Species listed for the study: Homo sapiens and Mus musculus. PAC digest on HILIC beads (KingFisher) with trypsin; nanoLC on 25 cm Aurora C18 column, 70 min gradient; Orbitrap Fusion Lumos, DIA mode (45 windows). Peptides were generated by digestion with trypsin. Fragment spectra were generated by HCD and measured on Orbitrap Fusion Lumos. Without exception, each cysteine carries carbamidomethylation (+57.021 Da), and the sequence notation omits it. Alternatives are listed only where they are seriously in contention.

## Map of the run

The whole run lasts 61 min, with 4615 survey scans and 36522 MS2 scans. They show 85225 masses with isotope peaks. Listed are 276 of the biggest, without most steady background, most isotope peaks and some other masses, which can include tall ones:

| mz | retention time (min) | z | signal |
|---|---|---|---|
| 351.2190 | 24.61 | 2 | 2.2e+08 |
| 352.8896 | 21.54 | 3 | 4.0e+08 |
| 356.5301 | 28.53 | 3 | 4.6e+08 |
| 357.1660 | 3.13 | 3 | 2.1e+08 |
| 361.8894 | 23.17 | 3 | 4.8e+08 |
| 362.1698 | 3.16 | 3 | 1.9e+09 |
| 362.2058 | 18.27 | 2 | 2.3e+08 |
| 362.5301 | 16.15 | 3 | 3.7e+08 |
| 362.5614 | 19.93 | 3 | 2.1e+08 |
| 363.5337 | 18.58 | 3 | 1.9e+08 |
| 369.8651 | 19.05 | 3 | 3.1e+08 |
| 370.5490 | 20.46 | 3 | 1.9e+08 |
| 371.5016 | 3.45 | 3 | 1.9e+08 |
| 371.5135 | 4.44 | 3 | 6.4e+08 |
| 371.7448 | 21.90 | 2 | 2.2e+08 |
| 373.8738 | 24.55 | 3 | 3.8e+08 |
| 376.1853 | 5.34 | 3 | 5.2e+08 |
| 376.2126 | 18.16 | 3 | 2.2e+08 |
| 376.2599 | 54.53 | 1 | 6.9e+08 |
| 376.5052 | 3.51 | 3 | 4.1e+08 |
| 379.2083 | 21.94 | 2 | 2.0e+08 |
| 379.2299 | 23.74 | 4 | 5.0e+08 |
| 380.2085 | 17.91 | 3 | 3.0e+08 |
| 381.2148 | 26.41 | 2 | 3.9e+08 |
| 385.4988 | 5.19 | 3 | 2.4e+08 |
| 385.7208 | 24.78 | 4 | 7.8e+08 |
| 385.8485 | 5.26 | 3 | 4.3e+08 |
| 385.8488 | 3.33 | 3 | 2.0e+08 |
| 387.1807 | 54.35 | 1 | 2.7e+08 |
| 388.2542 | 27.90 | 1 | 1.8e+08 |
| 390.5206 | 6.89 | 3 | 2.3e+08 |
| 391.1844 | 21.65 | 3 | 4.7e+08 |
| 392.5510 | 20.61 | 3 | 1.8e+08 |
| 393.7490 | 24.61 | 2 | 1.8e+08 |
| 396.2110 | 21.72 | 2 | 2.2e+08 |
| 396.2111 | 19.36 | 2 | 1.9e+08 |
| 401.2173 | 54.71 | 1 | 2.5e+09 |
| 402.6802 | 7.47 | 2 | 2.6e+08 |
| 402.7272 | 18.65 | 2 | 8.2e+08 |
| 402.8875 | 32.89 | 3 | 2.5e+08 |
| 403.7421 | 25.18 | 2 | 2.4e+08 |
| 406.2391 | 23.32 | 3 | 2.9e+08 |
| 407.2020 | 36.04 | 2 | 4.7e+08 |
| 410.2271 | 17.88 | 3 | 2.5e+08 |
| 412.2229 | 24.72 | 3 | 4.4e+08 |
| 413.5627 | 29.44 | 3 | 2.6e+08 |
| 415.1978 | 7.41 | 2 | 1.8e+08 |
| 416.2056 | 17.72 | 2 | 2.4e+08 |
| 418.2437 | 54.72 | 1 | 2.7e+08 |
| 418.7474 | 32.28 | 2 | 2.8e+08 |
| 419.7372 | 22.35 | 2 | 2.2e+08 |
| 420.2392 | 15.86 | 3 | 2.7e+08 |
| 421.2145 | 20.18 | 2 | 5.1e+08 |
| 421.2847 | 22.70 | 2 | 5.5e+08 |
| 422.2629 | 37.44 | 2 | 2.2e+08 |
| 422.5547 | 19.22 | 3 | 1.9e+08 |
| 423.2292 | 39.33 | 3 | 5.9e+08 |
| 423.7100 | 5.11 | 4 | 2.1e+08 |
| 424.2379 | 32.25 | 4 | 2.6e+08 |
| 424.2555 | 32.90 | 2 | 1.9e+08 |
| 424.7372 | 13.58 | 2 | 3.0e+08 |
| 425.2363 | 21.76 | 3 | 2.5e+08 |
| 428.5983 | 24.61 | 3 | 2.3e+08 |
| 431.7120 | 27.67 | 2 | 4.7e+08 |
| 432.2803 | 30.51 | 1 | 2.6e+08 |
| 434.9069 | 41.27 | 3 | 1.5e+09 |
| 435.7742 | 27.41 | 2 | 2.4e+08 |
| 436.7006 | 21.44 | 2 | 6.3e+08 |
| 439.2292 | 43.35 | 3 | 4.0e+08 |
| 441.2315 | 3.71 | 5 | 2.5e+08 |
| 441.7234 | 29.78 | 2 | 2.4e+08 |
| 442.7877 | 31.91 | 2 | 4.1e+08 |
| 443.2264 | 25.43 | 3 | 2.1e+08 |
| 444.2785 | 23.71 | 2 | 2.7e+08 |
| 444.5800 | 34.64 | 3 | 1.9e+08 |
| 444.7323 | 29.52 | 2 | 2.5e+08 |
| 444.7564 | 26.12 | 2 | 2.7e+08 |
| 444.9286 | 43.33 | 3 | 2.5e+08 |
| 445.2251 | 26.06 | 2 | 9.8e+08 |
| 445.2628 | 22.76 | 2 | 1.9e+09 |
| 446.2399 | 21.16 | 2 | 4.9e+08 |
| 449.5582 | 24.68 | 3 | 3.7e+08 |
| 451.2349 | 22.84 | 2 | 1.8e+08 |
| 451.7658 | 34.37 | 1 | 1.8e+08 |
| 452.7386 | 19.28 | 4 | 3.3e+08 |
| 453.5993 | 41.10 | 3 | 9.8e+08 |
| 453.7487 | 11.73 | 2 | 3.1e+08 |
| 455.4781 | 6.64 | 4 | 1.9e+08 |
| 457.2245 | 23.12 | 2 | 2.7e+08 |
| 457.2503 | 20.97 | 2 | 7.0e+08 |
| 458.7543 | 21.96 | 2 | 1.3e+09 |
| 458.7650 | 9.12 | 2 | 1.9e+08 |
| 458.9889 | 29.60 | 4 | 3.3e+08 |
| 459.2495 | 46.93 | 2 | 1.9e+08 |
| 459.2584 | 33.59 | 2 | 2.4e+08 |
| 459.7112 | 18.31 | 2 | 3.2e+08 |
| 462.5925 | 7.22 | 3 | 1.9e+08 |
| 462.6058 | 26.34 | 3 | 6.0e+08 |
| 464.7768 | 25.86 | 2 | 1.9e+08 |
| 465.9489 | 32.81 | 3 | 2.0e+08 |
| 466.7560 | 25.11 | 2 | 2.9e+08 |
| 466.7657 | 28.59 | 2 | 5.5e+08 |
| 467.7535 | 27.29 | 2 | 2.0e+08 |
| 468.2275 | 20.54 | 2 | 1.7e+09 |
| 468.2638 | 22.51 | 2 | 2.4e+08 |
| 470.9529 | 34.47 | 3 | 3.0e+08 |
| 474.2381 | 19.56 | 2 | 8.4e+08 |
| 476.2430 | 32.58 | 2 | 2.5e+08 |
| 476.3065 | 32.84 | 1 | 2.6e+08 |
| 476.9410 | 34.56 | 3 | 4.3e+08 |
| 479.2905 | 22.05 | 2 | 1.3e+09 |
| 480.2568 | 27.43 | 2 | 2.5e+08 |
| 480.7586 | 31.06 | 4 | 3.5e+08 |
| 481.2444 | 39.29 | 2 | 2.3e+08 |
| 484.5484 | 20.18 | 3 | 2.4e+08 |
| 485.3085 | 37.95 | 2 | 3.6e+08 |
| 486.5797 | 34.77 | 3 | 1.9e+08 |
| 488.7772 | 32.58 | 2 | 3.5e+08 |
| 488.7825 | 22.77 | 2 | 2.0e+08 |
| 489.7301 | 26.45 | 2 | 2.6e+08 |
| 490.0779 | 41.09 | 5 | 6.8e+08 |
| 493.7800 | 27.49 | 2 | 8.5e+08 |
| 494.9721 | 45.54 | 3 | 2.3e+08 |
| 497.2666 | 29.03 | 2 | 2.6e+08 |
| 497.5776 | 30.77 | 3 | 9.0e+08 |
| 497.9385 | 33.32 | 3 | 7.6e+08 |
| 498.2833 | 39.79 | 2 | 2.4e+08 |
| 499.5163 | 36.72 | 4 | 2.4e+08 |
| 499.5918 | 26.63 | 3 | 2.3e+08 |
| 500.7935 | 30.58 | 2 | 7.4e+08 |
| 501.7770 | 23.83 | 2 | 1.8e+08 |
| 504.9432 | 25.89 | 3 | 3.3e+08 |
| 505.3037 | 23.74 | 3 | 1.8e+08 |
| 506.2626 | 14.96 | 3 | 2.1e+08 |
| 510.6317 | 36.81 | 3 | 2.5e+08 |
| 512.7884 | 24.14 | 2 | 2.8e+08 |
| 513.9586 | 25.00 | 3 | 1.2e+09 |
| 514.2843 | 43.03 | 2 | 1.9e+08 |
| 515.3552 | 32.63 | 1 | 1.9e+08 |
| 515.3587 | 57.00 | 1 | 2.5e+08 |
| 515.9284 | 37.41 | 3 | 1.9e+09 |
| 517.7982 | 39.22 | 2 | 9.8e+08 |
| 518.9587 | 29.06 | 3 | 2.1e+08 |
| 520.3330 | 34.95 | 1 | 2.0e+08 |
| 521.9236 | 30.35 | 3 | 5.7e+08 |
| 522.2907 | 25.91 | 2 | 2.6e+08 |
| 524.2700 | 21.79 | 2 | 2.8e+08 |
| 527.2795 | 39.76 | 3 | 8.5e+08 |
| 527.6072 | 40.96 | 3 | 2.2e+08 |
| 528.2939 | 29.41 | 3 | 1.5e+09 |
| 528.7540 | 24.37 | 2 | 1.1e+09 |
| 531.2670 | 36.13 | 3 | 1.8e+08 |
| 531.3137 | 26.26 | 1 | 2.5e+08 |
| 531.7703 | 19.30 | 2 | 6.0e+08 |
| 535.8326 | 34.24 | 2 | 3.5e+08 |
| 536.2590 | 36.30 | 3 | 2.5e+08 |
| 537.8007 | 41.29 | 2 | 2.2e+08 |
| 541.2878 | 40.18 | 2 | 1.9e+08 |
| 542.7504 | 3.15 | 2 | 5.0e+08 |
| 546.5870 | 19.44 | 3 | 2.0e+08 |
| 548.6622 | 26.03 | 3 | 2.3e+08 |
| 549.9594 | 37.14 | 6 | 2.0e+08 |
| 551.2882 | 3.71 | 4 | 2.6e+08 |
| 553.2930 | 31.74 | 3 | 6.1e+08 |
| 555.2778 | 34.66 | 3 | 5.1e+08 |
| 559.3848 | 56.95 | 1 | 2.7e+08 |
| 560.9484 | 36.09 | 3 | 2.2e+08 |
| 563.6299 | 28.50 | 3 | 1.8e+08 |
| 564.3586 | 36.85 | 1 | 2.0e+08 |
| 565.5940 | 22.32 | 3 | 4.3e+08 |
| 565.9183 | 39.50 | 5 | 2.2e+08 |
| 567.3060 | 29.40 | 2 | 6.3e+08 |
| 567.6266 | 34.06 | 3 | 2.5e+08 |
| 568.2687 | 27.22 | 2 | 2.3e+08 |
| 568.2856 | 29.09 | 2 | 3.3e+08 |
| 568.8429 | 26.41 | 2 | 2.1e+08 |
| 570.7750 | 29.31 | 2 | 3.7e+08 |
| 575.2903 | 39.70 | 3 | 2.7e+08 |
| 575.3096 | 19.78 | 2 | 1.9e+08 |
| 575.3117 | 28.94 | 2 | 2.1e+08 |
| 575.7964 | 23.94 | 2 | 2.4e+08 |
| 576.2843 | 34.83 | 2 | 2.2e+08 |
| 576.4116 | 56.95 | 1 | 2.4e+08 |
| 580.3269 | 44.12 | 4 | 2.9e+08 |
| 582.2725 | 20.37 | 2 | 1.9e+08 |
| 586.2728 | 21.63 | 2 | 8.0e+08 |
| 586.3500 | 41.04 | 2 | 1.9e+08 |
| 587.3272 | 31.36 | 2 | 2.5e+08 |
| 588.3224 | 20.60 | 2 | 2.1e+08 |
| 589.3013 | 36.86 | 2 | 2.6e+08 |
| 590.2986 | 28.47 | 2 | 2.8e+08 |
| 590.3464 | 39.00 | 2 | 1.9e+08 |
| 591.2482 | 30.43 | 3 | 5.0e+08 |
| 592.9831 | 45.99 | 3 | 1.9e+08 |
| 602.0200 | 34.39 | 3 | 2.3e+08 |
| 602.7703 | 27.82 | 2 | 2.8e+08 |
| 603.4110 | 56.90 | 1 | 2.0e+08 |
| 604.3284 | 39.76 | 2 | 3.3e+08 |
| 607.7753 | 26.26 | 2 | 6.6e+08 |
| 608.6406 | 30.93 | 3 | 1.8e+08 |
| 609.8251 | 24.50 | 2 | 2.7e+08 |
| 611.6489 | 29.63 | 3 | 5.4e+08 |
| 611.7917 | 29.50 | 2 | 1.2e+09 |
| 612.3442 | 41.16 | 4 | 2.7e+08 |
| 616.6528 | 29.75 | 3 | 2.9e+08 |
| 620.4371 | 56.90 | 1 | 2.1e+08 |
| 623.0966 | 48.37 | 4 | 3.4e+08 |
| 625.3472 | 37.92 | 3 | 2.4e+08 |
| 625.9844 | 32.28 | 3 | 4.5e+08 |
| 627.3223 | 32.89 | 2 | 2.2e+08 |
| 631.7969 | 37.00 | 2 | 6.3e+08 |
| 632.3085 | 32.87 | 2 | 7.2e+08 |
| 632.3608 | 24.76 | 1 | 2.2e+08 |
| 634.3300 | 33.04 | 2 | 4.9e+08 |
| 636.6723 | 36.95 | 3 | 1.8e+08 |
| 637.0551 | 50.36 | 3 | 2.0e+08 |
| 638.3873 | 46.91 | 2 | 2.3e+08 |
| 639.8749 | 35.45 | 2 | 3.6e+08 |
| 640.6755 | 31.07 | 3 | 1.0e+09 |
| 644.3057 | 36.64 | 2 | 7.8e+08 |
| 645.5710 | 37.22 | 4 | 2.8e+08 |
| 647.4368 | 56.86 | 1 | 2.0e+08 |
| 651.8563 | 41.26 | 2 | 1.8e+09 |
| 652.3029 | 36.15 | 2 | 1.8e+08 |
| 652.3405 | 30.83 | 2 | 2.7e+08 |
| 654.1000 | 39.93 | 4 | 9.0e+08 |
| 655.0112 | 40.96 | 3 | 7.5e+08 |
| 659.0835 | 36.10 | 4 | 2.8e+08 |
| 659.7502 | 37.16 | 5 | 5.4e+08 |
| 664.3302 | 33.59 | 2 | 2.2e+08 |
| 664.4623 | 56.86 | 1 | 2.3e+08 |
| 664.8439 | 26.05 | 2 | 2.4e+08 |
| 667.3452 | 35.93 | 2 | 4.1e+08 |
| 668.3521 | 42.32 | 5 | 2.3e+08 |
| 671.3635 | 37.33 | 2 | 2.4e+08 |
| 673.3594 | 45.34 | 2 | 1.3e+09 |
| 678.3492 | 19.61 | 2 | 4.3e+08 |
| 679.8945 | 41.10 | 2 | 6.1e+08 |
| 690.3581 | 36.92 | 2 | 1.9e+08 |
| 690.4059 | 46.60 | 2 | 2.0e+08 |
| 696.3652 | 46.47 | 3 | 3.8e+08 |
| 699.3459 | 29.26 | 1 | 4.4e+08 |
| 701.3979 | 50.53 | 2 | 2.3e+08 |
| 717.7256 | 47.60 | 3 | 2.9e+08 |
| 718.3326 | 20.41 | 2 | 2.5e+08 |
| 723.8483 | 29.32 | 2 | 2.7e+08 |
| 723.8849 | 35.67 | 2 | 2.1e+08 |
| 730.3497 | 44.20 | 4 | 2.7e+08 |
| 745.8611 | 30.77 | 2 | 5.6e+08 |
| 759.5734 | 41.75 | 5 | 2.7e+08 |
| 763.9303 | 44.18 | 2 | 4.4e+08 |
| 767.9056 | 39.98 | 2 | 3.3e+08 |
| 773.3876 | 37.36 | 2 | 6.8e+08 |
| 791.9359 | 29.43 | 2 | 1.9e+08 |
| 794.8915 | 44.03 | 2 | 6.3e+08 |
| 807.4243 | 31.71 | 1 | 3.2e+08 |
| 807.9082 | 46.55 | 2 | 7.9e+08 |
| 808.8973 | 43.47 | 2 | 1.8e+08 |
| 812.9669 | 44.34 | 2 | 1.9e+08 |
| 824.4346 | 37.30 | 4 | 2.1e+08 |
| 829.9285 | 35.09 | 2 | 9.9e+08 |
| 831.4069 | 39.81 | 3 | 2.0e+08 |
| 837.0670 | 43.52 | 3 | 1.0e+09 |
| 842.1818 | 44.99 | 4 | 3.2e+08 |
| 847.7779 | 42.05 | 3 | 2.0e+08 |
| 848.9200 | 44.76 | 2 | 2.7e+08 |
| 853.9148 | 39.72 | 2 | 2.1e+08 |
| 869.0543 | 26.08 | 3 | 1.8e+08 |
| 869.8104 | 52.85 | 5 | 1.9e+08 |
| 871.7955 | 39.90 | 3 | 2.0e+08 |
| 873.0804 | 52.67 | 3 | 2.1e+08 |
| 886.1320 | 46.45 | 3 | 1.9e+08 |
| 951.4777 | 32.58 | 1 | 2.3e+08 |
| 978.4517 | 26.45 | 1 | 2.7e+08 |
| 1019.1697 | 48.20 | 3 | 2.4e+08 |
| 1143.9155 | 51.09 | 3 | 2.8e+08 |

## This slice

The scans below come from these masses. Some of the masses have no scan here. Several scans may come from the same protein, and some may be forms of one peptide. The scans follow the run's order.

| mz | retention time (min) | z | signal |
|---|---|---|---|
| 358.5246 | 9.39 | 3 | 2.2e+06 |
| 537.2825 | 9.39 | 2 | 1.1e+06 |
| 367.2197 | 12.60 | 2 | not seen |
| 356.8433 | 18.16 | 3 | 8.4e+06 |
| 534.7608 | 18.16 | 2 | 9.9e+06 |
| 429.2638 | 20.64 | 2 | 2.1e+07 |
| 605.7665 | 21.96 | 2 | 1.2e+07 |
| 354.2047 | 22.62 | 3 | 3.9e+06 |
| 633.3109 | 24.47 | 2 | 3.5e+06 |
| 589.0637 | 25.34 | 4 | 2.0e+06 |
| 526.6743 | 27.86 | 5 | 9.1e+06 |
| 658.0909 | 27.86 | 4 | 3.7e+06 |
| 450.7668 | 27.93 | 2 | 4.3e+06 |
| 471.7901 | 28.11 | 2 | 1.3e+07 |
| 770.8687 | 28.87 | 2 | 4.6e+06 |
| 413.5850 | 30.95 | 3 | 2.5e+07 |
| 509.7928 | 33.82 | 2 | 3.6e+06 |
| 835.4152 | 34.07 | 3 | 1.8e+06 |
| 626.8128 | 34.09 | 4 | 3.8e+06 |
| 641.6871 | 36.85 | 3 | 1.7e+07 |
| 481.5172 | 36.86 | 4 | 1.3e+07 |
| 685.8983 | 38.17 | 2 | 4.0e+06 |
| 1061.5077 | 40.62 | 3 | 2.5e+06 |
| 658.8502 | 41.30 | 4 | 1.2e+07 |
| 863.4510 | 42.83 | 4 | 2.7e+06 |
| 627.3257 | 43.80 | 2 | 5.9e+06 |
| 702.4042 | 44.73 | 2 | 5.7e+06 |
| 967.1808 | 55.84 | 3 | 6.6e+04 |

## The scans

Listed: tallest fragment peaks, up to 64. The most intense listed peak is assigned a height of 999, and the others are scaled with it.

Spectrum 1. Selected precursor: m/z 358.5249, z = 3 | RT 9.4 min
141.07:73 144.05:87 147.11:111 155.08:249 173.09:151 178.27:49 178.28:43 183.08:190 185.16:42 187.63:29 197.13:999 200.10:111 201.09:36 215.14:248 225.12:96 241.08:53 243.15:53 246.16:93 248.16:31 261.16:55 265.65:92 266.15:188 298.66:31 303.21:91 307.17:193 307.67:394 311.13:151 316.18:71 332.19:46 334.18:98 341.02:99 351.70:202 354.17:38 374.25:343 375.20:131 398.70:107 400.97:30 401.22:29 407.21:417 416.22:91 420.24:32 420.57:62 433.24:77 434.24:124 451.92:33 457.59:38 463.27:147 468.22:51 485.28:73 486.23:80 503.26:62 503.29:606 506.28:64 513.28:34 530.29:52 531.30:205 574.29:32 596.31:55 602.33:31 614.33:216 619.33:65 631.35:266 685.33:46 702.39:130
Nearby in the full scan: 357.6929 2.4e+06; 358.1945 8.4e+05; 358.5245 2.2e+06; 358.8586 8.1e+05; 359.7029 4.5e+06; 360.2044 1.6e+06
Top candidate: ELEAQEARK
Probability correct: 0.99
Protein: RNA polymerase II-associated factor 1 homolog (PAF1, Q8N7H5)
Peak assignments: 147.11 y1+ +K, 303.21 y2+ +R, 374.25 y3+ +A, 187.63 y3++, 503.29 y4+ +E, 631.35 y5+ +Q, 316.18 y5++, 702.39 y6+ +A, 351.70 y6++, 416.22 y7++ +E, 485.28 y4-H2O+, 243.15 y4-H2O++, 614.33 y5-NH3+, 307.17 y5-H2O++, 307.67 y5-NH3++, 407.21 y7-H2O++, 225.12 b2-H2O+, 354.17 b3-H2O+, 215.14 a2+, 173.09 internal EA-CO, 183.08 internal EA-H2O, 200.10 internal AQ, 201.09 internal EA

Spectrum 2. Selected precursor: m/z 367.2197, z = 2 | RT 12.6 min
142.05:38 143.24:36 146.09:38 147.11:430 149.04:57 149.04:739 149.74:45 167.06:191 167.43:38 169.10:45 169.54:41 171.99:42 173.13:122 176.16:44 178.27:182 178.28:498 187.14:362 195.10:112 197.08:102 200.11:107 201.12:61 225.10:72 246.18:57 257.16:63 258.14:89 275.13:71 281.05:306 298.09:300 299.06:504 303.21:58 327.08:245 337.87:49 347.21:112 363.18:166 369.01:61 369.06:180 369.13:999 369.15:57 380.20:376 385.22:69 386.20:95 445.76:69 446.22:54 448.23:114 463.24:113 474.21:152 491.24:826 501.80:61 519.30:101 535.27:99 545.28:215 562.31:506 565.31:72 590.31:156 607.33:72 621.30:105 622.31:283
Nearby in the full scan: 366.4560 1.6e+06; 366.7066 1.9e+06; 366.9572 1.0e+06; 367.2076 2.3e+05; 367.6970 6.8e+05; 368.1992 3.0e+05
Top candidate: no peptide assigned

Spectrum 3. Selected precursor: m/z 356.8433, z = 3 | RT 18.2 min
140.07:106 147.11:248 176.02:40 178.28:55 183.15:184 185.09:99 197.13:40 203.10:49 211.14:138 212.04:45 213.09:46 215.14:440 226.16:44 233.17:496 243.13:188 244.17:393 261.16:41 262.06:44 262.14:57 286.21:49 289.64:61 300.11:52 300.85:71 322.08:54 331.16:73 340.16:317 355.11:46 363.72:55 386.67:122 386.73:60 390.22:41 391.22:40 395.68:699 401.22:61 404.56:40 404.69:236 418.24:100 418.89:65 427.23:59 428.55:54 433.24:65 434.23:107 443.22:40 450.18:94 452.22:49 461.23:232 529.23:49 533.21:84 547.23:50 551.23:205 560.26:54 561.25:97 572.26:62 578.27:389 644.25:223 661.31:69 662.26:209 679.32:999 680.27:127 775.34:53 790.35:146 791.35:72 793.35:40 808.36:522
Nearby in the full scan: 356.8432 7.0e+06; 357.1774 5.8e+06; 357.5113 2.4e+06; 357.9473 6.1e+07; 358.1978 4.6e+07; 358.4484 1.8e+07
Top candidate: FLETCRDK
Probability correct: 0.99
Protein: DNA-directed RNA polymerase III subunit RPC1 (POLR3A, O14802)
Peak assignments: 147.11 y1+ +K, 262.14 y2+ +D, 418.24 y3+ +R, 578.27 y4+ +C, 289.64 y4++, 679.32 y5+ +T, 340.16 y5++, 808.36 y6+ +E, 404.69 y6++, 461.23 y7++ +L, 261.16 b2+ +FL, 401.22 y3-NH3+, 560.26 y4-H2O+, 561.25 y4-NH3+, 661.31 y5-H2O+, 331.16 y5-H2O++, 452.22 y7-H2O++, 790.35 b6-NH3+, 395.68 b6-NH3++, 233.17 a2+, 215.14 internal LE-CO, 243.13 internal LE, 533.21 internal TCRD, 547.23 internal ETCR

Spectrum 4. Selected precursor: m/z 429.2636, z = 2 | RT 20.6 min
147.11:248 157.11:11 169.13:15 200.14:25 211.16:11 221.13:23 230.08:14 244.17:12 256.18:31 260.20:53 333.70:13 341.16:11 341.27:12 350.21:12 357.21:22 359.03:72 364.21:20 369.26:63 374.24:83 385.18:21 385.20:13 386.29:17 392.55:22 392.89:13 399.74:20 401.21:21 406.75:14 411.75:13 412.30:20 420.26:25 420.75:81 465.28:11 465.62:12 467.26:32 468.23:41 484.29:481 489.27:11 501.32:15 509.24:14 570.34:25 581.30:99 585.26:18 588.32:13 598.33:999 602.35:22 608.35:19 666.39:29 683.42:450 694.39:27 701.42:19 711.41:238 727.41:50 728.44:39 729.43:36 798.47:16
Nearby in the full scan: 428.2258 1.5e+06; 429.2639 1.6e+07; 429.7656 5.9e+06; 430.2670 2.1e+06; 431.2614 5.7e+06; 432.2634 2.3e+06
Top candidate: RVLDNIK
Probability correct: 0.99
Protein: DNA-directed RNA polymerase III subunit RPC1 (POLR3A, O14802)
Peak assignments: 147.11 y1+ +K, 260.20 y2+ +I, 374.24 y3+ +N, 489.27 y4+ +D, 602.35 y5+ +L, 701.42 y6+ +V, 256.18 b2+ +RV, 369.26 b3+ +L, 484.29 b4+ +D, 598.33 b5+ +N, 711.41 b6+ +I, 357.21 y3-NH3+, 467.26 b4-NH3+, 581.30 b5-NH3+, 694.39 b6-NH3+, 341.27 a3+, 570.34 a5+, 683.42 a6+, 420.26 p-H2O++, 420.75 p-NH3++, 230.08 internal DN

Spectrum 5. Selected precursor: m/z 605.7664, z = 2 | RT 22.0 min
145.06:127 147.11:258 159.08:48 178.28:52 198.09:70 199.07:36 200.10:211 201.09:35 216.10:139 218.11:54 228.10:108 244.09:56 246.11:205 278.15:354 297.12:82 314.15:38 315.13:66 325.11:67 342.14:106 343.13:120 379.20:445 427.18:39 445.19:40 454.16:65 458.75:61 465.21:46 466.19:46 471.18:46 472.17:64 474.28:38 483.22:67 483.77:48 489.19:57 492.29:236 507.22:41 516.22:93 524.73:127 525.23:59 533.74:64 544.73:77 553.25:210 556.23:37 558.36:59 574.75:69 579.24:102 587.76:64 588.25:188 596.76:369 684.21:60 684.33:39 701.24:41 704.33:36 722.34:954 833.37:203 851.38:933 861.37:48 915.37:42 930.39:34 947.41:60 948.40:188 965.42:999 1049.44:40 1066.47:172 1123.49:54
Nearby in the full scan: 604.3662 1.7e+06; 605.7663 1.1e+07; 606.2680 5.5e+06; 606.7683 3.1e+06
Top candidate: SGTNEDDLTMK
Probability correct: 0.99
Protein: DNA-directed RNA polymerase III subunit RPC1 (POLR3A, O14802)
Peak assignments: 147.11 y1+ +K, 278.15 y2+ +M, 379.20 y3+ +T, 492.29 y4+ +L, 722.34 y6+ +DD, 851.38 y7+ +E, 965.42 y8+ +N, 483.22 y8++, 1066.47 y9+ +T, 533.74 y9++, 1123.49 y10+ +G, 145.06 b2+ +SG, 246.11 b3+ +T, 489.19 b5+ +NE, 474.28 y4-H2O+, 704.33 y6-H2O+, 833.37 y7-H2O+, 947.41 y8-H2O+, 948.40 y8-NH3+, 1049.44 y9-NH3+, 524.73 y9-H2O++, 525.23 y9-NH3++, 553.25 y10-H2O++, 228.10 b3-H2O+, 342.14 b4-H2O+, 343.13 b4-NH3+, 471.18 b5-H2O+, 472.17 b5-NH3+, 701.24 b7-H2O+, 915.37 b9-H2O+, 218.11 a3+, 596.76 p-H2O++, 159.08 internal GT, 198.09 internal TN-H2O, 216.10 internal TN, 244.09 internal NE, 445.19 internal DDLT

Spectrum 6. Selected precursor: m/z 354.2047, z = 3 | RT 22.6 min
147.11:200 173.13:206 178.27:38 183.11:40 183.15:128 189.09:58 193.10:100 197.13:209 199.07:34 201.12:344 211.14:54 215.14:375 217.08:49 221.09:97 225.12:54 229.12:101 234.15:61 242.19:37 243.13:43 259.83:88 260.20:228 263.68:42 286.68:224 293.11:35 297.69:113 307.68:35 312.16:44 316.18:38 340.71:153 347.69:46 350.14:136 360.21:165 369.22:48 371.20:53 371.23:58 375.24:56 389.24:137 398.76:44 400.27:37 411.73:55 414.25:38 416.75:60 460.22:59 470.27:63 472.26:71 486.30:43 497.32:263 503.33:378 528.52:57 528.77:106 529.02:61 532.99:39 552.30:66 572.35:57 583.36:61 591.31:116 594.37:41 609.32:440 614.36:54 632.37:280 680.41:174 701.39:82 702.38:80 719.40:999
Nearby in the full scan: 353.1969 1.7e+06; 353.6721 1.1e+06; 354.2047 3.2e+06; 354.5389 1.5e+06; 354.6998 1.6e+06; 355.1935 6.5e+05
Top candidate: VELSESRLK
Probability correct: 0.99
Protein: DNA replication licensing factor MCM3 (MCM3, P25205)
Peak assignments: 147.11 y1+ +K, 260.20 y2+ +L, 503.33 y4+ +SR, 632.37 y5+ +E, 719.40 y6+ +S, 360.21 y6++, 416.75 y7++ +L, 229.12 b2+ +VE, 242.19 y2-H2O+, 486.30 y4-NH3+, 614.36 y5-H2O+, 307.68 y5-H2O++, 701.39 y6-H2O+, 702.38 y6-NH3+, 472.26 y8-H2O++, 201.12 a2+, 189.09 internal SE-CO, 199.07 internal SE-H2O, 215.14 internal EL-CO, 217.08 internal SE, 225.12 internal EL-H2O, 243.13 internal EL, 460.22 internal SESR

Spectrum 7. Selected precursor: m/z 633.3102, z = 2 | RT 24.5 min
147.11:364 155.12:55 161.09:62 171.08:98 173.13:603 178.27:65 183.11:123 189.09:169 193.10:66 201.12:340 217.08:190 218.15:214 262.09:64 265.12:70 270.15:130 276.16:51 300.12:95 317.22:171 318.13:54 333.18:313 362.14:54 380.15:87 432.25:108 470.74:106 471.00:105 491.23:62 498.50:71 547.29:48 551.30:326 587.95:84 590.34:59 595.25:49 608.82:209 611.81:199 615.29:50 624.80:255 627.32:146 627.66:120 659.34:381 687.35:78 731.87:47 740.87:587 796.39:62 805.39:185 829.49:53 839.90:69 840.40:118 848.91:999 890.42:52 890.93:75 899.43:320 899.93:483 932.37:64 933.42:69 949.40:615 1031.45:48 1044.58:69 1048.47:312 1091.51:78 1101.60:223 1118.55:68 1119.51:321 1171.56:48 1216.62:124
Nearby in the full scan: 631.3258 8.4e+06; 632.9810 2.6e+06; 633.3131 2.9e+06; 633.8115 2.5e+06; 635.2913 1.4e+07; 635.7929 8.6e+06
Top candidate: [+43.0058]-EQFRETDVAK
Probability correct: 0.80
Competing matches: anything else 0.20
Protein: DNA-directed RNA polymerase III subunit RPC1 (POLR3A, O14802), if the peptide is right
Peak assignments: 147.11 y1+ +K, 218.15 y2+ +A, 317.22 y3+ +V, 432.25 y4+ +D, 547.29 y9++, 949.40 b7+, 1048.47 b8+ +V, 1119.51 b9+ +A, 201.12 y2-NH3+, 932.37 b7-NH3+, 1031.45 b8-NH3+, 1091.51 a9+, 624.80 p-NH3++

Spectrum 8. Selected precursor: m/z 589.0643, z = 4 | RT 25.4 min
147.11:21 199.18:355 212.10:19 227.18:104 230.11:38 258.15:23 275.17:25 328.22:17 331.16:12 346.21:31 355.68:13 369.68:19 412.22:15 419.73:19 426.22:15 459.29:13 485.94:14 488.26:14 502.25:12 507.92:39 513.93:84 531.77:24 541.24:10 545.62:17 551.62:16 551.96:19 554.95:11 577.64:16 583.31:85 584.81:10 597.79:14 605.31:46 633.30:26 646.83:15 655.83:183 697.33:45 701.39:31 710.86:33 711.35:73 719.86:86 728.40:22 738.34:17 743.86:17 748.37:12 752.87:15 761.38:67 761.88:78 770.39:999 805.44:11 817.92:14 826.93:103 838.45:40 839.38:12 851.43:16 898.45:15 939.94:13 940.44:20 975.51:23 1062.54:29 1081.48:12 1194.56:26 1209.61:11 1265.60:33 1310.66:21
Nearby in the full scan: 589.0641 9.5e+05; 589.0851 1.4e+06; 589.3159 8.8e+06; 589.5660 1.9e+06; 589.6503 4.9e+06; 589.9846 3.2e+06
Top candidate: IQRDVSHNHRLVPGPELEEK
Probability correct: 0.60
Competing matches: anything else 0.40
Protein: SRC kinase signaling inhibitor 1 (SRCIN1, Q9C0H9), if the peptide is right
Peak assignments: 147.11 y1+ +K, 898.45 y8+, 728.40 b12++, 485.94 b12+++, 805.44 b14++ +PG, 258.15 y2-H2O+, 584.81 p-NH3++++
Apparently also in the isolation window: LITQTFSHHNQLAQK, charge 3, m/z 589.32; its peaks: 227.18 b2+, 275.17 y2+, 328.22 b3+, 346.21 y3+, 459.29 y4+, 701.39 y6+, 838.45 y7+, 975.51 y8+, 1062.54 y9+, 1209.61 y10+, 1310.66 y11+

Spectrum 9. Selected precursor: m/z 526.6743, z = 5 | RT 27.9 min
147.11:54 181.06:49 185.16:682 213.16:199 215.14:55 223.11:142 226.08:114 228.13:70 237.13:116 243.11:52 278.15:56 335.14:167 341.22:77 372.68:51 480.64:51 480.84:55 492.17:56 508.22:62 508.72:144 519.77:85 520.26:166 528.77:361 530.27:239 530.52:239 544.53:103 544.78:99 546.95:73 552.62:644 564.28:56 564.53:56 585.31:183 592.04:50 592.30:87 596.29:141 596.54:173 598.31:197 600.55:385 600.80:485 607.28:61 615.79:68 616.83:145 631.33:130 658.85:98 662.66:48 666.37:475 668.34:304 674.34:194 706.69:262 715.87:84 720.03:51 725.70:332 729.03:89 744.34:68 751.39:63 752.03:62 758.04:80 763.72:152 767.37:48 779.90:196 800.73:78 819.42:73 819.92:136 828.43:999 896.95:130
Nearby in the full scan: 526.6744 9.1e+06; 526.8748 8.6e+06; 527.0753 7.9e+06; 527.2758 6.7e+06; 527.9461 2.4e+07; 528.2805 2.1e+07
Top candidate: LVQNGPEVHPGANFIQQRHTQMK
Probability correct: 0.99
Protein: DNA-directed RNA polymerase III subunit RPC1 (POLR3A, O14802)
Peak assignments: 147.11 y1+ +K, 278.15 y2+ +M, 528.77 y8++, 585.31 y9++ +I, 658.85 y10++ +F, 715.87 y11++ +N, 751.39 y12++ +A, 779.90 y13++ +G, 828.43 y14++ +P, 552.62 y14+++, 896.95 y15++ +H, 598.31 y15+++, 631.33 y16+++ +V, 674.34 y17+++ +E, 706.69 y18+++ +P, 725.70 y19+++ +G, 763.72 y20+++ +N, 213.16 b2+ +LV, 341.22 b3+ +Q, 519.77 y8-H2O++, 819.92 y14-NH3++, 185.16 a2+, 228.13 internal VQ, 237.13 internal VH, 243.11 internal QN

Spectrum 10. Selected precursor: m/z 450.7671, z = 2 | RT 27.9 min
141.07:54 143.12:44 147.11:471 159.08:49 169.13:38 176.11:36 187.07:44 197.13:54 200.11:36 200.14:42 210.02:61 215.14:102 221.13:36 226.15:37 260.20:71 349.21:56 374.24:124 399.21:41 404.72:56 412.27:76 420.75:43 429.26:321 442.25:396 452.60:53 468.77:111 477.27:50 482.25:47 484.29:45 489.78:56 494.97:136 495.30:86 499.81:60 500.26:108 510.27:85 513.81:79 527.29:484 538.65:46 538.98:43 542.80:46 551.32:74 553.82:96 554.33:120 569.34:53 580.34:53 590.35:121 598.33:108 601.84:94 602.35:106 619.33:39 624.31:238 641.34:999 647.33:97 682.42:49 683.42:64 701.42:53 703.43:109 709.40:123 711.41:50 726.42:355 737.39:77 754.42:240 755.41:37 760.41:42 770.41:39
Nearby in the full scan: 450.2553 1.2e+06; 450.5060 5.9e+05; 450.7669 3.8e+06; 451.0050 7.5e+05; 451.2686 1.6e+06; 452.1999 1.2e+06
Against scan 4, this peptide measures about 43.01 Da heavier. Shared peaks include scan 4's y1+, y2+, y3+, y5+ and y6+. Moved by the same mass: scan 4's b3+ to 412.27, b4+ to 527.29, b5+ to 641.34, b6+ to 754.42.
Top candidate: [+43.0058]-RVLDNIK
Probability correct: 0.85
Competing matches: anything else 0.15
Protein: DNA-directed RNA polymerase III subunit RPC1 (POLR3A, O14802)
Peak assignments: 147.11 y1+ +K, 260.20 y2+ +I, 374.24 y3+ +N, 602.35 y5+ +LD, 701.42 y6+ +V, 200.11 b1+ +[+43.0058]-R, 412.27 b3+ +VL, 527.29 b4+ +D, 641.34 b5+ +N, 754.42 b6+ +I, 510.27 b4-NH3+, 624.31 b5-NH3+, 737.39 b6-NH3+, 726.42 a6+, 442.25 p-NH3++

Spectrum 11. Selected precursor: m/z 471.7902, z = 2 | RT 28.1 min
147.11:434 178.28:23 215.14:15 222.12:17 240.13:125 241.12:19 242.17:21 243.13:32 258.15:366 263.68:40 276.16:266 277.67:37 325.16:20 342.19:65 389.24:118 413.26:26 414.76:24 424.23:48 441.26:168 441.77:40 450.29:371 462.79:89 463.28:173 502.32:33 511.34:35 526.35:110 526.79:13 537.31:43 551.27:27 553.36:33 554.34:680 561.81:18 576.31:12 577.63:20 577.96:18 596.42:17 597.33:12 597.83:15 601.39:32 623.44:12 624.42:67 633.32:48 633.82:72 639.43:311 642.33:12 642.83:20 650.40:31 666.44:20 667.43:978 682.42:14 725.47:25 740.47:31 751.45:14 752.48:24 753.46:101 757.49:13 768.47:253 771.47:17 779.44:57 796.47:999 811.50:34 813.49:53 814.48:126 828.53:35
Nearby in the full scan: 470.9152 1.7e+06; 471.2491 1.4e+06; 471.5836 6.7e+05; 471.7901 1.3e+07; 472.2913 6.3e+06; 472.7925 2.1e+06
Top candidate: [+43.0058]-AARVIIEK
Probability correct: 0.90
Protein: Small ribosomal subunit protein eS17 (RPS17, P08708)
Peak assignments: 147.11 y1+ +K, 276.16 y2+ +E, 389.24 y3+ +I, 502.32 y4+ +I, 601.39 y5+ +V, 757.49 y6+ +R, 828.53 y7+ +A, 342.19 b3+ +[+43.0058]-AAR, 441.26 b4+ +V, 554.34 b5+ +I, 277.67 b5++, 667.43 b6+ +I, 796.47 b7+ +E, 258.15 y2-H2O+, 740.47 y6-NH3+, 811.50 y7-NH3+, 325.16 b3-NH3+, 424.23 b4-NH3+, 537.31 b5-NH3+, 650.40 b6-NH3+, 779.44 b7-NH3+, 413.26 a4+, 526.35 a5+, 639.43 a6+, 768.47 a7+, 462.79 p-H2O++, 463.28 p-NH3++, 215.14 internal IE-CO, 243.13 internal IE

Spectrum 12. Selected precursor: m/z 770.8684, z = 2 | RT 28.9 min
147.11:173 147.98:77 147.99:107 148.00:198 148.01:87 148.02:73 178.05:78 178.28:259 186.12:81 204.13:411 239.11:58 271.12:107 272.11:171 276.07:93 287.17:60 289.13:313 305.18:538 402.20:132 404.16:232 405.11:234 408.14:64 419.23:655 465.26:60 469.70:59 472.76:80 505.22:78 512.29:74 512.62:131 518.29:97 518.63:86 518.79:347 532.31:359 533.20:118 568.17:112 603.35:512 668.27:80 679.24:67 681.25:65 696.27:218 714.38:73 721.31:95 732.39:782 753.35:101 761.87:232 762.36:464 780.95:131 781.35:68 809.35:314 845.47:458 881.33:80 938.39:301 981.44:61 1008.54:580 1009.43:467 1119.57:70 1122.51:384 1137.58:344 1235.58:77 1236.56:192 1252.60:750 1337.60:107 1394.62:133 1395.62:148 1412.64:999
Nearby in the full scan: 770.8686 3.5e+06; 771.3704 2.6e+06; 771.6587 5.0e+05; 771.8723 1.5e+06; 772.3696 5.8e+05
Top candidate: KCDEYIEALNTGK
Probability correct: 0.99
Protein: DNA-directed RNA polymerase III subunit RPC1 (POLR3A, O14802)
Peak assignments: 147.11 y1+ +K, 204.13 y2+ +G, 305.18 y3+ +T, 419.23 y4+ +N, 532.31 y5+ +L, 603.35 y6+ +A, 732.39 y7+ +E, 845.47 y8+ +I, 1008.54 y9+ +Y, 1137.58 y10+ +E, 1252.60 y11+ +D, 1412.64 y12+ +C, 289.13 b2+ +KC, 404.16 b3+ +D, 533.20 b4+ +E, 696.27 b5+ +Y, 809.35 b6+ +I, 938.39 b7+ +E, 469.70 b7++, 1009.43 b8+ +A, 505.22 b8++, 1122.51 b9+ +L, 1236.56 b10+ +N, 1337.60 b11+ +T, 1394.62 b12+ +G, 186.12 y2-H2O+, 287.17 y3-H2O+, 402.20 y4-NH3+, 714.38 y7-H2O+, 1119.57 y10-H2O+, 1235.58 y11-NH3+, 1395.62 y12-NH3+, 271.12 b2-H2O+, 272.11 b2-NH3+, 679.24 b5-NH3+, 668.27 a5+, 781.35 a6+, 761.87 p-H2O++, 762.36 p-NH3++, 276.07 internal CD, 405.11 internal CDE, 408.14 internal DEY, 568.17 internal CDEY

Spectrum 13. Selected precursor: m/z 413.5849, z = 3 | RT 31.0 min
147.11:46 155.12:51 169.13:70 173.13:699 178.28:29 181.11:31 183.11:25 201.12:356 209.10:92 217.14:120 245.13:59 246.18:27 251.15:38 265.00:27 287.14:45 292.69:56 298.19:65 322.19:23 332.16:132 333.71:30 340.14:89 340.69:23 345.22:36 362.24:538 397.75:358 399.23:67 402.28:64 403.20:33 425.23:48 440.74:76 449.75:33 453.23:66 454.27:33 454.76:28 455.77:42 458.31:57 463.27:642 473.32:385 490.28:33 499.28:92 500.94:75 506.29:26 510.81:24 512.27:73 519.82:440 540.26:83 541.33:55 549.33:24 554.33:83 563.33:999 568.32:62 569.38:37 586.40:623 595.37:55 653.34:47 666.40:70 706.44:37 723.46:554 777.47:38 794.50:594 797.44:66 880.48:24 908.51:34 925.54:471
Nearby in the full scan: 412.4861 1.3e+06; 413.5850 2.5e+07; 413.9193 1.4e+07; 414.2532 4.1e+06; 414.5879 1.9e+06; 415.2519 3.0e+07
Top candidate: LSIMAHLARVK
Probability correct: 0.99
Protein: DNA-directed RNA polymerase III subunit RPC1 (POLR3A, O14802)
Peak assignments: 147.11 y1+ +K, 246.18 y2+ +V, 402.28 y3+ +R, 473.32 y4+ +A, 586.40 y5+ +L, 723.46 y6+ +H, 362.24 y6++, 794.50 y7+ +A, 397.75 y7++, 925.54 y8+ +M, 463.27 y8++, 519.82 y9++ +I, 563.33 y10++ +S, 201.12 b2+ +LS, 653.34 b6+, 569.38 y5-NH3+, 706.44 y6-NH3+, 777.47 y7-NH3+, 908.51 y8-NH3+, 454.76 y8-NH3++, 554.33 y10-H2O++, 183.11 b2-H2O+, 173.13 a2+, 181.11 internal AH-CO, 209.10 internal AH, 217.14 internal IM-CO, 245.13 internal IM, 251.15 internal HL, 322.19 internal AHL, 332.16 internal SIM, 340.14 internal MAH, 403.20 internal SIMA, 453.23 internal IMAH

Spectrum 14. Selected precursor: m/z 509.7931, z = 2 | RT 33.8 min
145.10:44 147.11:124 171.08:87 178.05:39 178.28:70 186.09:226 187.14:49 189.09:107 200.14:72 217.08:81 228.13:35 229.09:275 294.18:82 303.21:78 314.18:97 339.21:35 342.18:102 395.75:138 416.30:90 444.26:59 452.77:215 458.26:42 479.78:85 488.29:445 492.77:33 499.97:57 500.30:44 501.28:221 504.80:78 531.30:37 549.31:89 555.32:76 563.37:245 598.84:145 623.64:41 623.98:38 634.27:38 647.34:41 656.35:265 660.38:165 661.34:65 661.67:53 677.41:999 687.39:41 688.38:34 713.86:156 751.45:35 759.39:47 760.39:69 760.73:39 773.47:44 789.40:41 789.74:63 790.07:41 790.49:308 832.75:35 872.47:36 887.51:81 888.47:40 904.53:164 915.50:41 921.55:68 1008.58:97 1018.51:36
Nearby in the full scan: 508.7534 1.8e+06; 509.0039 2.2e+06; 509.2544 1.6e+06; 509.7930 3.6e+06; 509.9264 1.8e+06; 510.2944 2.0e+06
Top candidate: [+43.0058]-ANINFLRK
Probability correct: 0.90
Protein: DNA-directed RNA polymerase III subunit RPC1 (POLR3A, O14802)
Peak assignments: 147.11 y1+ +K, 303.21 y2+ +R, 416.30 y3+ +L, 563.37 y4+ +F, 677.41 y5+ +N, 339.21 y5++, 790.49 y6+ +I, 395.75 y6++, 904.53 y7+ +N, 452.77 y7++, 229.09 b2+ +[+43.0058]-AN, 342.18 b3+ +I, 872.47 b7+, 660.38 y5-NH3+, 773.47 y6-NH3+, 887.51 y7-NH3+, 444.26 y7-NH3++, 314.18 a3+, 501.28 p-NH3++, 200.14 internal NI-CO, 228.13 internal NI, 488.29 internal INFL, 531.30 internal NFLR

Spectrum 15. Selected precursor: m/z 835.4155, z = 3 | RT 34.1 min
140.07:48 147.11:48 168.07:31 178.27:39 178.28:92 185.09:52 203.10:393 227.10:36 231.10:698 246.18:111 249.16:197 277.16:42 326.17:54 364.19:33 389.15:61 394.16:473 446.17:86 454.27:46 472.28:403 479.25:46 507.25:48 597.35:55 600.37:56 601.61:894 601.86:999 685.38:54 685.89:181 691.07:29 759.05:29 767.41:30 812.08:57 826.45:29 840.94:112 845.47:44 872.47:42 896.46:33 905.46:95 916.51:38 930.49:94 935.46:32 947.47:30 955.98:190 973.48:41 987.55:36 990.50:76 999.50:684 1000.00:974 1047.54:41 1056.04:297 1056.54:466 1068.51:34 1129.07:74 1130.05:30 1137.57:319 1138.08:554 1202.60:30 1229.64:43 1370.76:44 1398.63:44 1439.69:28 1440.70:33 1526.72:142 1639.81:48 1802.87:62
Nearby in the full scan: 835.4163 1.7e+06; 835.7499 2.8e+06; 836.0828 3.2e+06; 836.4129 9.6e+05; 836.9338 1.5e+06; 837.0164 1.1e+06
Top candidate: TEYISTEFNRYGISNEKPEVK
Probability correct: 0.99
Protein: RNA polymerase II-associated factor 1 homolog (PAF1, Q8N7H5)
Peak assignments: 147.11 y1+ +K, 246.18 y2+ +V, 472.28 y4+ +PE, 600.37 y5+ +K, 930.49 y8+ +SNE, 767.41 y13++, 840.94 y14++ +F, 905.46 y15++ +E, 955.98 y16++ +T, 999.50 y17++ +S, 1056.04 y18++ +I, 1137.57 y19++ +Y, 231.10 b2+ +TE, 394.16 b3+ +Y, 507.25 b4+ +I, 454.27 y4-H2O+, 896.46 y15-H2O++, 947.47 y16-NH3++, 990.50 y17-H2O++, 1047.54 y18-NH3++, 1129.07 y19-NH3++, 203.10 a2+, 479.25 a4+, 227.10 internal PE, 249.16 internal YI-CO, 277.16 internal YI, 326.17 internal PEV, 364.19 internal YIS, 1000.00 y17++ iso1, 1056.54 y18++ iso1, 1138.08 y19++ iso1

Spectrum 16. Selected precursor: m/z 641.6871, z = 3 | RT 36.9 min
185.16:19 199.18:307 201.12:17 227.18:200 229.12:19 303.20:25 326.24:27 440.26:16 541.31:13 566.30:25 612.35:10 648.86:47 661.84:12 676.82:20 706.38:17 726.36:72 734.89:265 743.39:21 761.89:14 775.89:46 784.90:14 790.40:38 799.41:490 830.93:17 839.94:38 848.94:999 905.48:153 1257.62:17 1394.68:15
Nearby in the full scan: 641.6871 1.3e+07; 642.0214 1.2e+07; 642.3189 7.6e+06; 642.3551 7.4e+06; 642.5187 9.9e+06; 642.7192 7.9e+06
Top candidate: LLVEGDNLRAVMATHGVK
Probability correct: 0.99
Protein: DNA-directed RNA polymerase III subunit RPC1 (POLR3A, O14802)
Peak assignments: 303.20 y3+ +GVK, 440.26 y4+ +H, 541.31 y5+ +T, 612.35 y6+ +A, 743.39 y7+ +M, 648.86 y12++, 706.38 y13++ +D, 734.89 y14++ +G, 799.41 y15++ +E, 848.94 y16++ +V, 566.30 y16+++, 905.48 y17++ +L, 227.18 b2+ +LL, 326.24 b3+ +V, 726.36 y7-NH3+, 790.40 y15-H2O++, 839.94 y16-H2O++, 830.93 b16-NH3++, 199.18 a2+, 201.12 internal VE-CO, 229.12 internal VE

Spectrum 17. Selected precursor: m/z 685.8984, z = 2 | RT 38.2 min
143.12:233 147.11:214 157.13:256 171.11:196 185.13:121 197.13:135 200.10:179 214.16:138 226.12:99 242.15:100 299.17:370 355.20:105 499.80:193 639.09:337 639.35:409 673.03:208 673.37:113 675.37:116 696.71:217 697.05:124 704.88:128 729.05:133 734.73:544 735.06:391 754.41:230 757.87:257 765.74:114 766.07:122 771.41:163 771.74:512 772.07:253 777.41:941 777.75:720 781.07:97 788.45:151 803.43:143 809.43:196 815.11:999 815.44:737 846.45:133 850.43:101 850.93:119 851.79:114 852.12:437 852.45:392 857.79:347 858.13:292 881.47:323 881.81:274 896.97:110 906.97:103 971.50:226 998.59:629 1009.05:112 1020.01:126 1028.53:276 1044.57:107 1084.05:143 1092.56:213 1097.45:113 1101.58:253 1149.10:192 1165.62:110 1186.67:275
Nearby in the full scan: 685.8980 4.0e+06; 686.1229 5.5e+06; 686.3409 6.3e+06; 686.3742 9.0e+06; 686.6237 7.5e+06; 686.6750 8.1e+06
Top candidate: AISTPIITAQLDK
Probability correct: 0.90
Protein: DNA-directed RNA polymerase III subunit RPC1 (POLR3A, O14802)
Peak assignments: 147.11 y1+ +K, 675.37 y6+, 788.45 y7+ +I, 998.59 y9+ +PI, 499.80 y9++, 1186.67 y11+ +ST, 185.13 b2+ +AI, 355.20 b4-H2O+, 157.13 a2+

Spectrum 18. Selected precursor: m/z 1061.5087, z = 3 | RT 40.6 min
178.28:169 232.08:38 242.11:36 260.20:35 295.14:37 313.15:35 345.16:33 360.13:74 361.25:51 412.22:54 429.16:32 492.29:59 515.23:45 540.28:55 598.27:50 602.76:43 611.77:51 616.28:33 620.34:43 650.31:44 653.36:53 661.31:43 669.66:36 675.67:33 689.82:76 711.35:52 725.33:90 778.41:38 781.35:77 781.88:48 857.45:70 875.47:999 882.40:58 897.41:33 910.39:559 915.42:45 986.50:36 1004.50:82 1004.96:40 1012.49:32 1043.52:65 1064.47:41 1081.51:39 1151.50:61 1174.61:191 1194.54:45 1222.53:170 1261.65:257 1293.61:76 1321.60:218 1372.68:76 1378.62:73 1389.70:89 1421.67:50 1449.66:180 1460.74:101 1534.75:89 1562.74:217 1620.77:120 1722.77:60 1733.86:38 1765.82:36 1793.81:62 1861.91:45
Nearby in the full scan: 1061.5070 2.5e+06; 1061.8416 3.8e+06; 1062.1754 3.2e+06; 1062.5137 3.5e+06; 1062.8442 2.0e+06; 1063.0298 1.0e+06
Top candidate: YMRAQMEPGSAVGALCAQSIGEPGTQMTLK
Probability correct: 0.99
Protein: DNA-directed RNA polymerase III subunit RPC1 (POLR3A, O14802)
Peak assignments: 260.20 y2+ +LK, 361.25 y3+ +T, 492.29 y4+ +M, 620.34 y5+ +Q, 778.41 y7+ +GT, 875.47 y8+ +P, 1004.50 y9+ +E, 1174.61 y11+ +IG, 1261.65 y12+ +S, 1389.70 y13+ +Q, 1460.74 y14+ +A, 1620.77 y15+ +C, 1733.86 y16+ +L, 1861.91 y18+ +GA, 650.31 b5+, 781.35 b6+ +M, 910.39 b7+ +E, 1064.47 b9+ +PG, 1151.50 b10+ +S, 1222.53 b11+ +A, 611.77 b11++, 1321.60 b12+ +V, 661.31 b12++, 1378.62 b13+ +G, 689.82 b13++, 1449.66 b14+ +A, 725.33 b14++, 1562.74 b15+ +L, 781.88 b15++, 1722.77 b16+ +C, 1793.81 b17+ +A, 897.41 b17++, 1004.96 b19++ +QS, 857.45 y8-H2O+, 986.50 y9-H2O+, 1043.52 y10-H2O+, 1372.68 y13-NH3+, 602.76 b11-H2O++, 1194.54 b23-NH3++, 882.40 a7+, 1293.61 a12+, 1421.67 a14+, 1534.75 a15+, 1765.82 a17+, 232.08 internal CA, 242.11 internal PGS, 313.15 internal PGSA, 345.16 internal ALC, 360.13 internal CAQ, 412.22 internal PGSAV, 515.23 internal PGTQM, 616.28 internal PGTQMT

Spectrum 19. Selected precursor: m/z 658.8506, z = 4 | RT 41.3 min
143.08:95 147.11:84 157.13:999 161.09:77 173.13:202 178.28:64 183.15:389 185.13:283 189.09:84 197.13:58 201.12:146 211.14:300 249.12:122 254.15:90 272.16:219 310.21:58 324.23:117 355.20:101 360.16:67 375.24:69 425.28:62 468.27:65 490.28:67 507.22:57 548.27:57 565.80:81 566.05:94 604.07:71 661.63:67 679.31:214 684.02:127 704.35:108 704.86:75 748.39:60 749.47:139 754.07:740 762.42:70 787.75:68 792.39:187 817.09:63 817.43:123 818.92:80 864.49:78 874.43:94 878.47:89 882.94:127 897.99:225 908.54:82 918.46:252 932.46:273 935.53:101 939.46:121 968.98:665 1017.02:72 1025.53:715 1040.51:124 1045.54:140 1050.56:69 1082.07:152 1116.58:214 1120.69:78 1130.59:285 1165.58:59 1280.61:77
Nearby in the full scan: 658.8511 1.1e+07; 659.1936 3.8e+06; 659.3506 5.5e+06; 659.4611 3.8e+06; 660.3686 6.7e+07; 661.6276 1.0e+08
Against scan 17, the neutral mass is about 1261.59 Da heavier. The peaks in common include that scan's b2+ and y1+. Shifted by that mass, divided by the ion's charge: scan 17's y9++ to 1130.59 (y20++ here).
Top candidate: AISTPIITAQLDKDDDADYARLVK
Probability correct: 0.99
Protein: DNA-directed RNA polymerase III subunit RPC1 (POLR3A, O14802)
Peak assignments: 147.11 y1+ +K, 749.47 y6+, 375.24 y6++, 864.49 y7+ +D, 935.53 y8+ +A, 468.27 y8++, 1050.56 y9+ +D, 1165.58 y10+ +D, 1280.61 y11+ +D, 704.86 y12++ +K, 818.92 y14++ +LD, 882.94 y15++ +Q, 918.46 y16++ +A, 968.98 y17++ +T, 1025.53 y18++ +I, 684.02 y18+++, 1082.07 y19++ +I, 1130.59 y20++ +P, 754.07 y20+++, 787.75 y21+++ +T, 185.13 b2+ +AI, 272.16 b3+ +S, 874.43 y15-NH3++, 1017.02 y18-NH3++, 254.15 b3-H2O+, 355.20 b4-H2O+, 157.13 a2+, 161.09 internal ST-CO, 183.15 internal PI-CO, 189.09 internal ST, 211.14 internal PI, 324.23 internal PII, 425.28 internal TPII
Apparently also in the isolation window: SLALDIVDEDVK, charge 2, m/z 658.85; its peaks: 201.12 b2+, 704.35 y6+, 817.43 y7+, 932.46 y8+, 1045.54 y9+, 1116.58 y10+

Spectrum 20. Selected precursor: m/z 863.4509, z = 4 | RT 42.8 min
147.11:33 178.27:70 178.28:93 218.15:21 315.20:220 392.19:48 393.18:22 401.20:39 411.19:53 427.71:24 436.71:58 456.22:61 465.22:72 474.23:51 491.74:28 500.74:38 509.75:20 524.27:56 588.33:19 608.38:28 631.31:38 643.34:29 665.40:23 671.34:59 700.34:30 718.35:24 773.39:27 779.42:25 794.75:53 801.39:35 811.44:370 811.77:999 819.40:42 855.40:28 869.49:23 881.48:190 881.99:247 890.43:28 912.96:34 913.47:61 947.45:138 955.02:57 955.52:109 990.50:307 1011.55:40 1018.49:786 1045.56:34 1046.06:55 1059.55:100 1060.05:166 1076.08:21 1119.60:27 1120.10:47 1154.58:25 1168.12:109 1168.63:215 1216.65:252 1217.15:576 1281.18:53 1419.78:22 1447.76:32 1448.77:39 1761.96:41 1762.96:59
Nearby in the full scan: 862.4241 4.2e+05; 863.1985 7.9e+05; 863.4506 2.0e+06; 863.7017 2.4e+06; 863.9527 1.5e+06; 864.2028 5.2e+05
Top candidate: TRSAGSASTAGAPPSELFPGPGERSLVGFGPPVPAK via the M+1 peak
Probability correct: 0.50
Competing matches: ARSTGSASTAGAPPSELFPGPGERSLVGFGPPVPAK via the M+1 peak 0.45
The fragments do not clearly separate these candidates.
Protein: SRC kinase signaling inhibitor 1 (SRCIN1, Q9C0H9), if the peptide is right
Peak assignments, assuming the first: 147.11 y1+ +K, 218.15 y2+ +A, 315.20 y3+ +P, 608.38 y6+ +PPV, 665.40 y7+ +G, 869.49 y9+ +GF, 1761.96 y18+, 881.48 y18++, 955.02 y19++ +F, 1011.55 y20++ +L, 1076.08 y21++ +E, 1119.60 y22++ +S, 1168.12 y23++ +P, 1216.65 y24++ +P, 811.44 y24+++, 631.31 b7+, 718.35 b8+ +S, 819.40 b9+ +T, 890.43 b10+ +A, 947.45 b11+ +G, 474.23 b11++, 1018.49 b12+ +A, 509.75 b12++, 456.22 b5-NH3+, 700.34 b8-H2O+, 801.39 b9-H2O+, 401.20 b9-H2O++, 436.71 b10-H2O++, 465.22 b11-H2O++, 500.74 b12-H2O++, 990.50 a12+, 411.19 internal PPSE, 524.27 internal PPSEL, 671.34 internal PPSELF, 811.77 y24+++ iso1, 881.99 y18++ iso1, 955.52 y19++ iso1, 1120.10 y22++ iso1, 1168.63 y23++ iso1, 1217.15 y24++ iso1, 1762.96 y18+ iso1

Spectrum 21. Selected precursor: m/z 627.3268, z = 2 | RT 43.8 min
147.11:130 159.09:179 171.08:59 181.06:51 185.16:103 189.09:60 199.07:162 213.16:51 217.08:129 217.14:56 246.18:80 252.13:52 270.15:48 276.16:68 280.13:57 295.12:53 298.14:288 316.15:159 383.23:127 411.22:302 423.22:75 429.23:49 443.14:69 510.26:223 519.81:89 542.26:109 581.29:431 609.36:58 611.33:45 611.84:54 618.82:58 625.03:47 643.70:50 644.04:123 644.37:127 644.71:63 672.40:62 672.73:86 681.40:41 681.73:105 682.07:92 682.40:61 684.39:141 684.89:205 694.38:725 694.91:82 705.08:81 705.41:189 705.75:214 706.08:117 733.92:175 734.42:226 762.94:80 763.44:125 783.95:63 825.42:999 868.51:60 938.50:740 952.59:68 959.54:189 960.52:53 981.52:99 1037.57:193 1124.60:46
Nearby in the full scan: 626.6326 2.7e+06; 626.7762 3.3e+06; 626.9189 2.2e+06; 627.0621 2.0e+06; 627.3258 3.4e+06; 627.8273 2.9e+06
Top candidate: ESVLMLASFEK
Probability correct: 0.99
Protein: DNA-directed RNA polymerase III subunit RPC1 (POLR3A, O14802)
Peak assignments: 147.11 y1+ +K, 276.16 y2+ +E, 423.22 y3+ +F, 510.26 y4+ +S, 581.29 y5+ +A, 694.38 y6+ +L, 825.42 y7+ +M, 938.50 y8+ +L, 1037.57 y9+ +V, 1124.60 y10+ +S, 217.08 b2+ +ES, 316.15 b3+ +V, 429.23 b4+ +L, 199.07 b2-H2O+, 298.14 b3-H2O+, 411.22 b4-H2O+, 542.26 b5-H2O+, 189.09 a2+, 618.82 p-NH3++, 185.16 internal VL-CO, 213.16 internal VL

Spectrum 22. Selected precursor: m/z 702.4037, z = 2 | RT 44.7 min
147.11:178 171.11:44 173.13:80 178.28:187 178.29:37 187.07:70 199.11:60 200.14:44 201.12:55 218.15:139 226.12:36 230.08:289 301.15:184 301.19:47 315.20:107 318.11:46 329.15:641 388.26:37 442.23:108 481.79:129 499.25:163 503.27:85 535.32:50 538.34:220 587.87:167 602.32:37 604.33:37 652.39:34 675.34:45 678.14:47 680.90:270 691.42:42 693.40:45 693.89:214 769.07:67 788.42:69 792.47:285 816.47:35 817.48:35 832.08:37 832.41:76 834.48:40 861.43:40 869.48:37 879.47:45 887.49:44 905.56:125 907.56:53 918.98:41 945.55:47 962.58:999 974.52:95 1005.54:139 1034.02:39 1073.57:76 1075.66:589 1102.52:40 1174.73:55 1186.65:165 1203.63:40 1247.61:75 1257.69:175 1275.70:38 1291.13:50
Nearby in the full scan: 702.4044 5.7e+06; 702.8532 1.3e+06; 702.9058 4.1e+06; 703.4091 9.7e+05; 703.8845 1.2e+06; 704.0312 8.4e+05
Top candidate: [+43.0058]-GEVLGITRFGLAK
Probability correct: 0.90
Protein: DNA-directed RNA polymerase III subunit RPC1 (POLR3A, O14802)
Peak assignments: 147.11 y1+ +K, 218.15 y2+ +A, 388.26 y4+ +GL, 535.32 y5+ +F, 691.42 y6+ +R, 792.47 y7+ +T, 905.56 y8+ +I, 962.58 y9+ +G, 481.79 y9++, 1075.66 y10+ +L, 538.34 y10++, 1174.73 y11+ +V, 587.87 y11++, 652.39 y12++ +E, 230.08 b2+ +[+43.0058]-GE, 329.15 b3+ +V, 442.23 b4+ +L, 499.25 b5+ +G, 869.48 b8+ +ITR, 1073.57 b10+ +FG, 1186.65 b11+ +L, 1257.69 b12+ +A, 200.14 y2-H2O+, 201.12 y2-NH3+, 945.55 y9-NH3+, 301.15 a3+, 693.40 p-H2O++, 693.89 p-NH3++, 171.11 internal LG

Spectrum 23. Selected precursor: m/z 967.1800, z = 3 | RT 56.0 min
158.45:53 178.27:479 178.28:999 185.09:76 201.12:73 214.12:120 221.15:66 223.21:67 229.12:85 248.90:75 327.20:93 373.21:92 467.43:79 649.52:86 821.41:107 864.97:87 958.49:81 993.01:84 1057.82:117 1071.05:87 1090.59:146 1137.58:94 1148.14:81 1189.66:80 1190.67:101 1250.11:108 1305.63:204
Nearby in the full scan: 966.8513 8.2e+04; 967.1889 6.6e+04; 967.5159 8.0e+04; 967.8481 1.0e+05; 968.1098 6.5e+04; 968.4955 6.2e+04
Top candidate: no reliable match

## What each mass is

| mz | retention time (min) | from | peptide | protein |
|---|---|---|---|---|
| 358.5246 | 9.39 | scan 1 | ELEAQEARK | PAF1 |
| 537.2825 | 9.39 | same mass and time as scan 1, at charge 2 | ELEAQEARK | PAF1 |
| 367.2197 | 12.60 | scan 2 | unknown | - |
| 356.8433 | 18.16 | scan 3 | FLETCRDK | POLR3A |
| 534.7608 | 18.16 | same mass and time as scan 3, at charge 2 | FLETCRDK | POLR3A |
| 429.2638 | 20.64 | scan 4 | RVLDNIK | POLR3A |
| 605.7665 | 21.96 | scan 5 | SGTNEDDLTMK | POLR3A |
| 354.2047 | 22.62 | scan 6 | VELSESRLK | MCM3 |
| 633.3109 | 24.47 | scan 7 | [+43.0058]-EQFRETDVAK (uncertain) | POLR3A, if the peptide is right |
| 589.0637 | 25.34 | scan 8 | IQRDVSHNHRLVPGPELEEK (uncertain) | SRCIN1, if the peptide is right |
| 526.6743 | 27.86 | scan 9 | LVQNGPEVHPGANFIQQRHTQMK | POLR3A |
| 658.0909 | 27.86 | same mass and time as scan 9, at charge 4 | LVQNGPEVHPGANFIQQRHTQMK | POLR3A |
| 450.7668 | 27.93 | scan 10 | [+43.0058]-RVLDNIK | POLR3A |
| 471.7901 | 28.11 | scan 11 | [+43.0058]-AARVIIEK | RPS17 |
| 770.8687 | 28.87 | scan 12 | KCDEYIEALNTGK | POLR3A |
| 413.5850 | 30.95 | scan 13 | LSIMAHLARVK | POLR3A |
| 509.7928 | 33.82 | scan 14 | [+43.0058]-ANINFLRK | POLR3A |
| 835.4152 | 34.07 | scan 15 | TEYISTEFNRYGISNEKPEVK | PAF1 |
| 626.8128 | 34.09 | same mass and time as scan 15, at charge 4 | TEYISTEFNRYGISNEKPEVK | PAF1 |
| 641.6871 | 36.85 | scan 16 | LLVEGDNLRAVMATHGVK | POLR3A |
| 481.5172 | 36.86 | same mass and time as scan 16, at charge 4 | LLVEGDNLRAVMATHGVK | POLR3A |
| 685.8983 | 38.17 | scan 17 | AISTPIITAQLDK | POLR3A |
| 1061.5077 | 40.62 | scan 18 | YMRAQMEPGSAVGALCAQSIGEPGTQMTLK | POLR3A |
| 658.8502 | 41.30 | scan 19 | AISTPIITAQLDKDDDADYARLVK | POLR3A |
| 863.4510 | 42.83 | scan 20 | TRSAGSASTAGAPPSELFPGPGERSLVGFGPPVPAK via the M+1 peak (uncertain) | SRCIN1, if the peptide is right |
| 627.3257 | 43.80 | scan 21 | ESVLMLASFEK | POLR3A |
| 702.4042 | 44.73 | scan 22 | [+43.0058]-GEVLGITRFGLAK | POLR3A |
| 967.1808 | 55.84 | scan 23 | unknown | - |

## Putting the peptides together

- Scans 1 and 15: 2 peptides of RNA polymerase II-associated factor 1 homolog (PAF1, Q8N7H5). These scans cover residues 134-154 and 360-368 of its 531 residues.
- Scans 3, 4, 5, 9, 10, 12, 13, 14, 16, 17, 18, 19, 21 and 22: 13 peptides of DNA-directed RNA polymerase III subunit RPC1 (POLR3A, O14802). These scans cover residues 272-282, 399-429, 471-481, 723-735, 923-929, 1014-1051, 1079-1102, 1225-1242, 1298-1310 and 1313-1323 of its 1390 residues. Scan 7 may belong here too.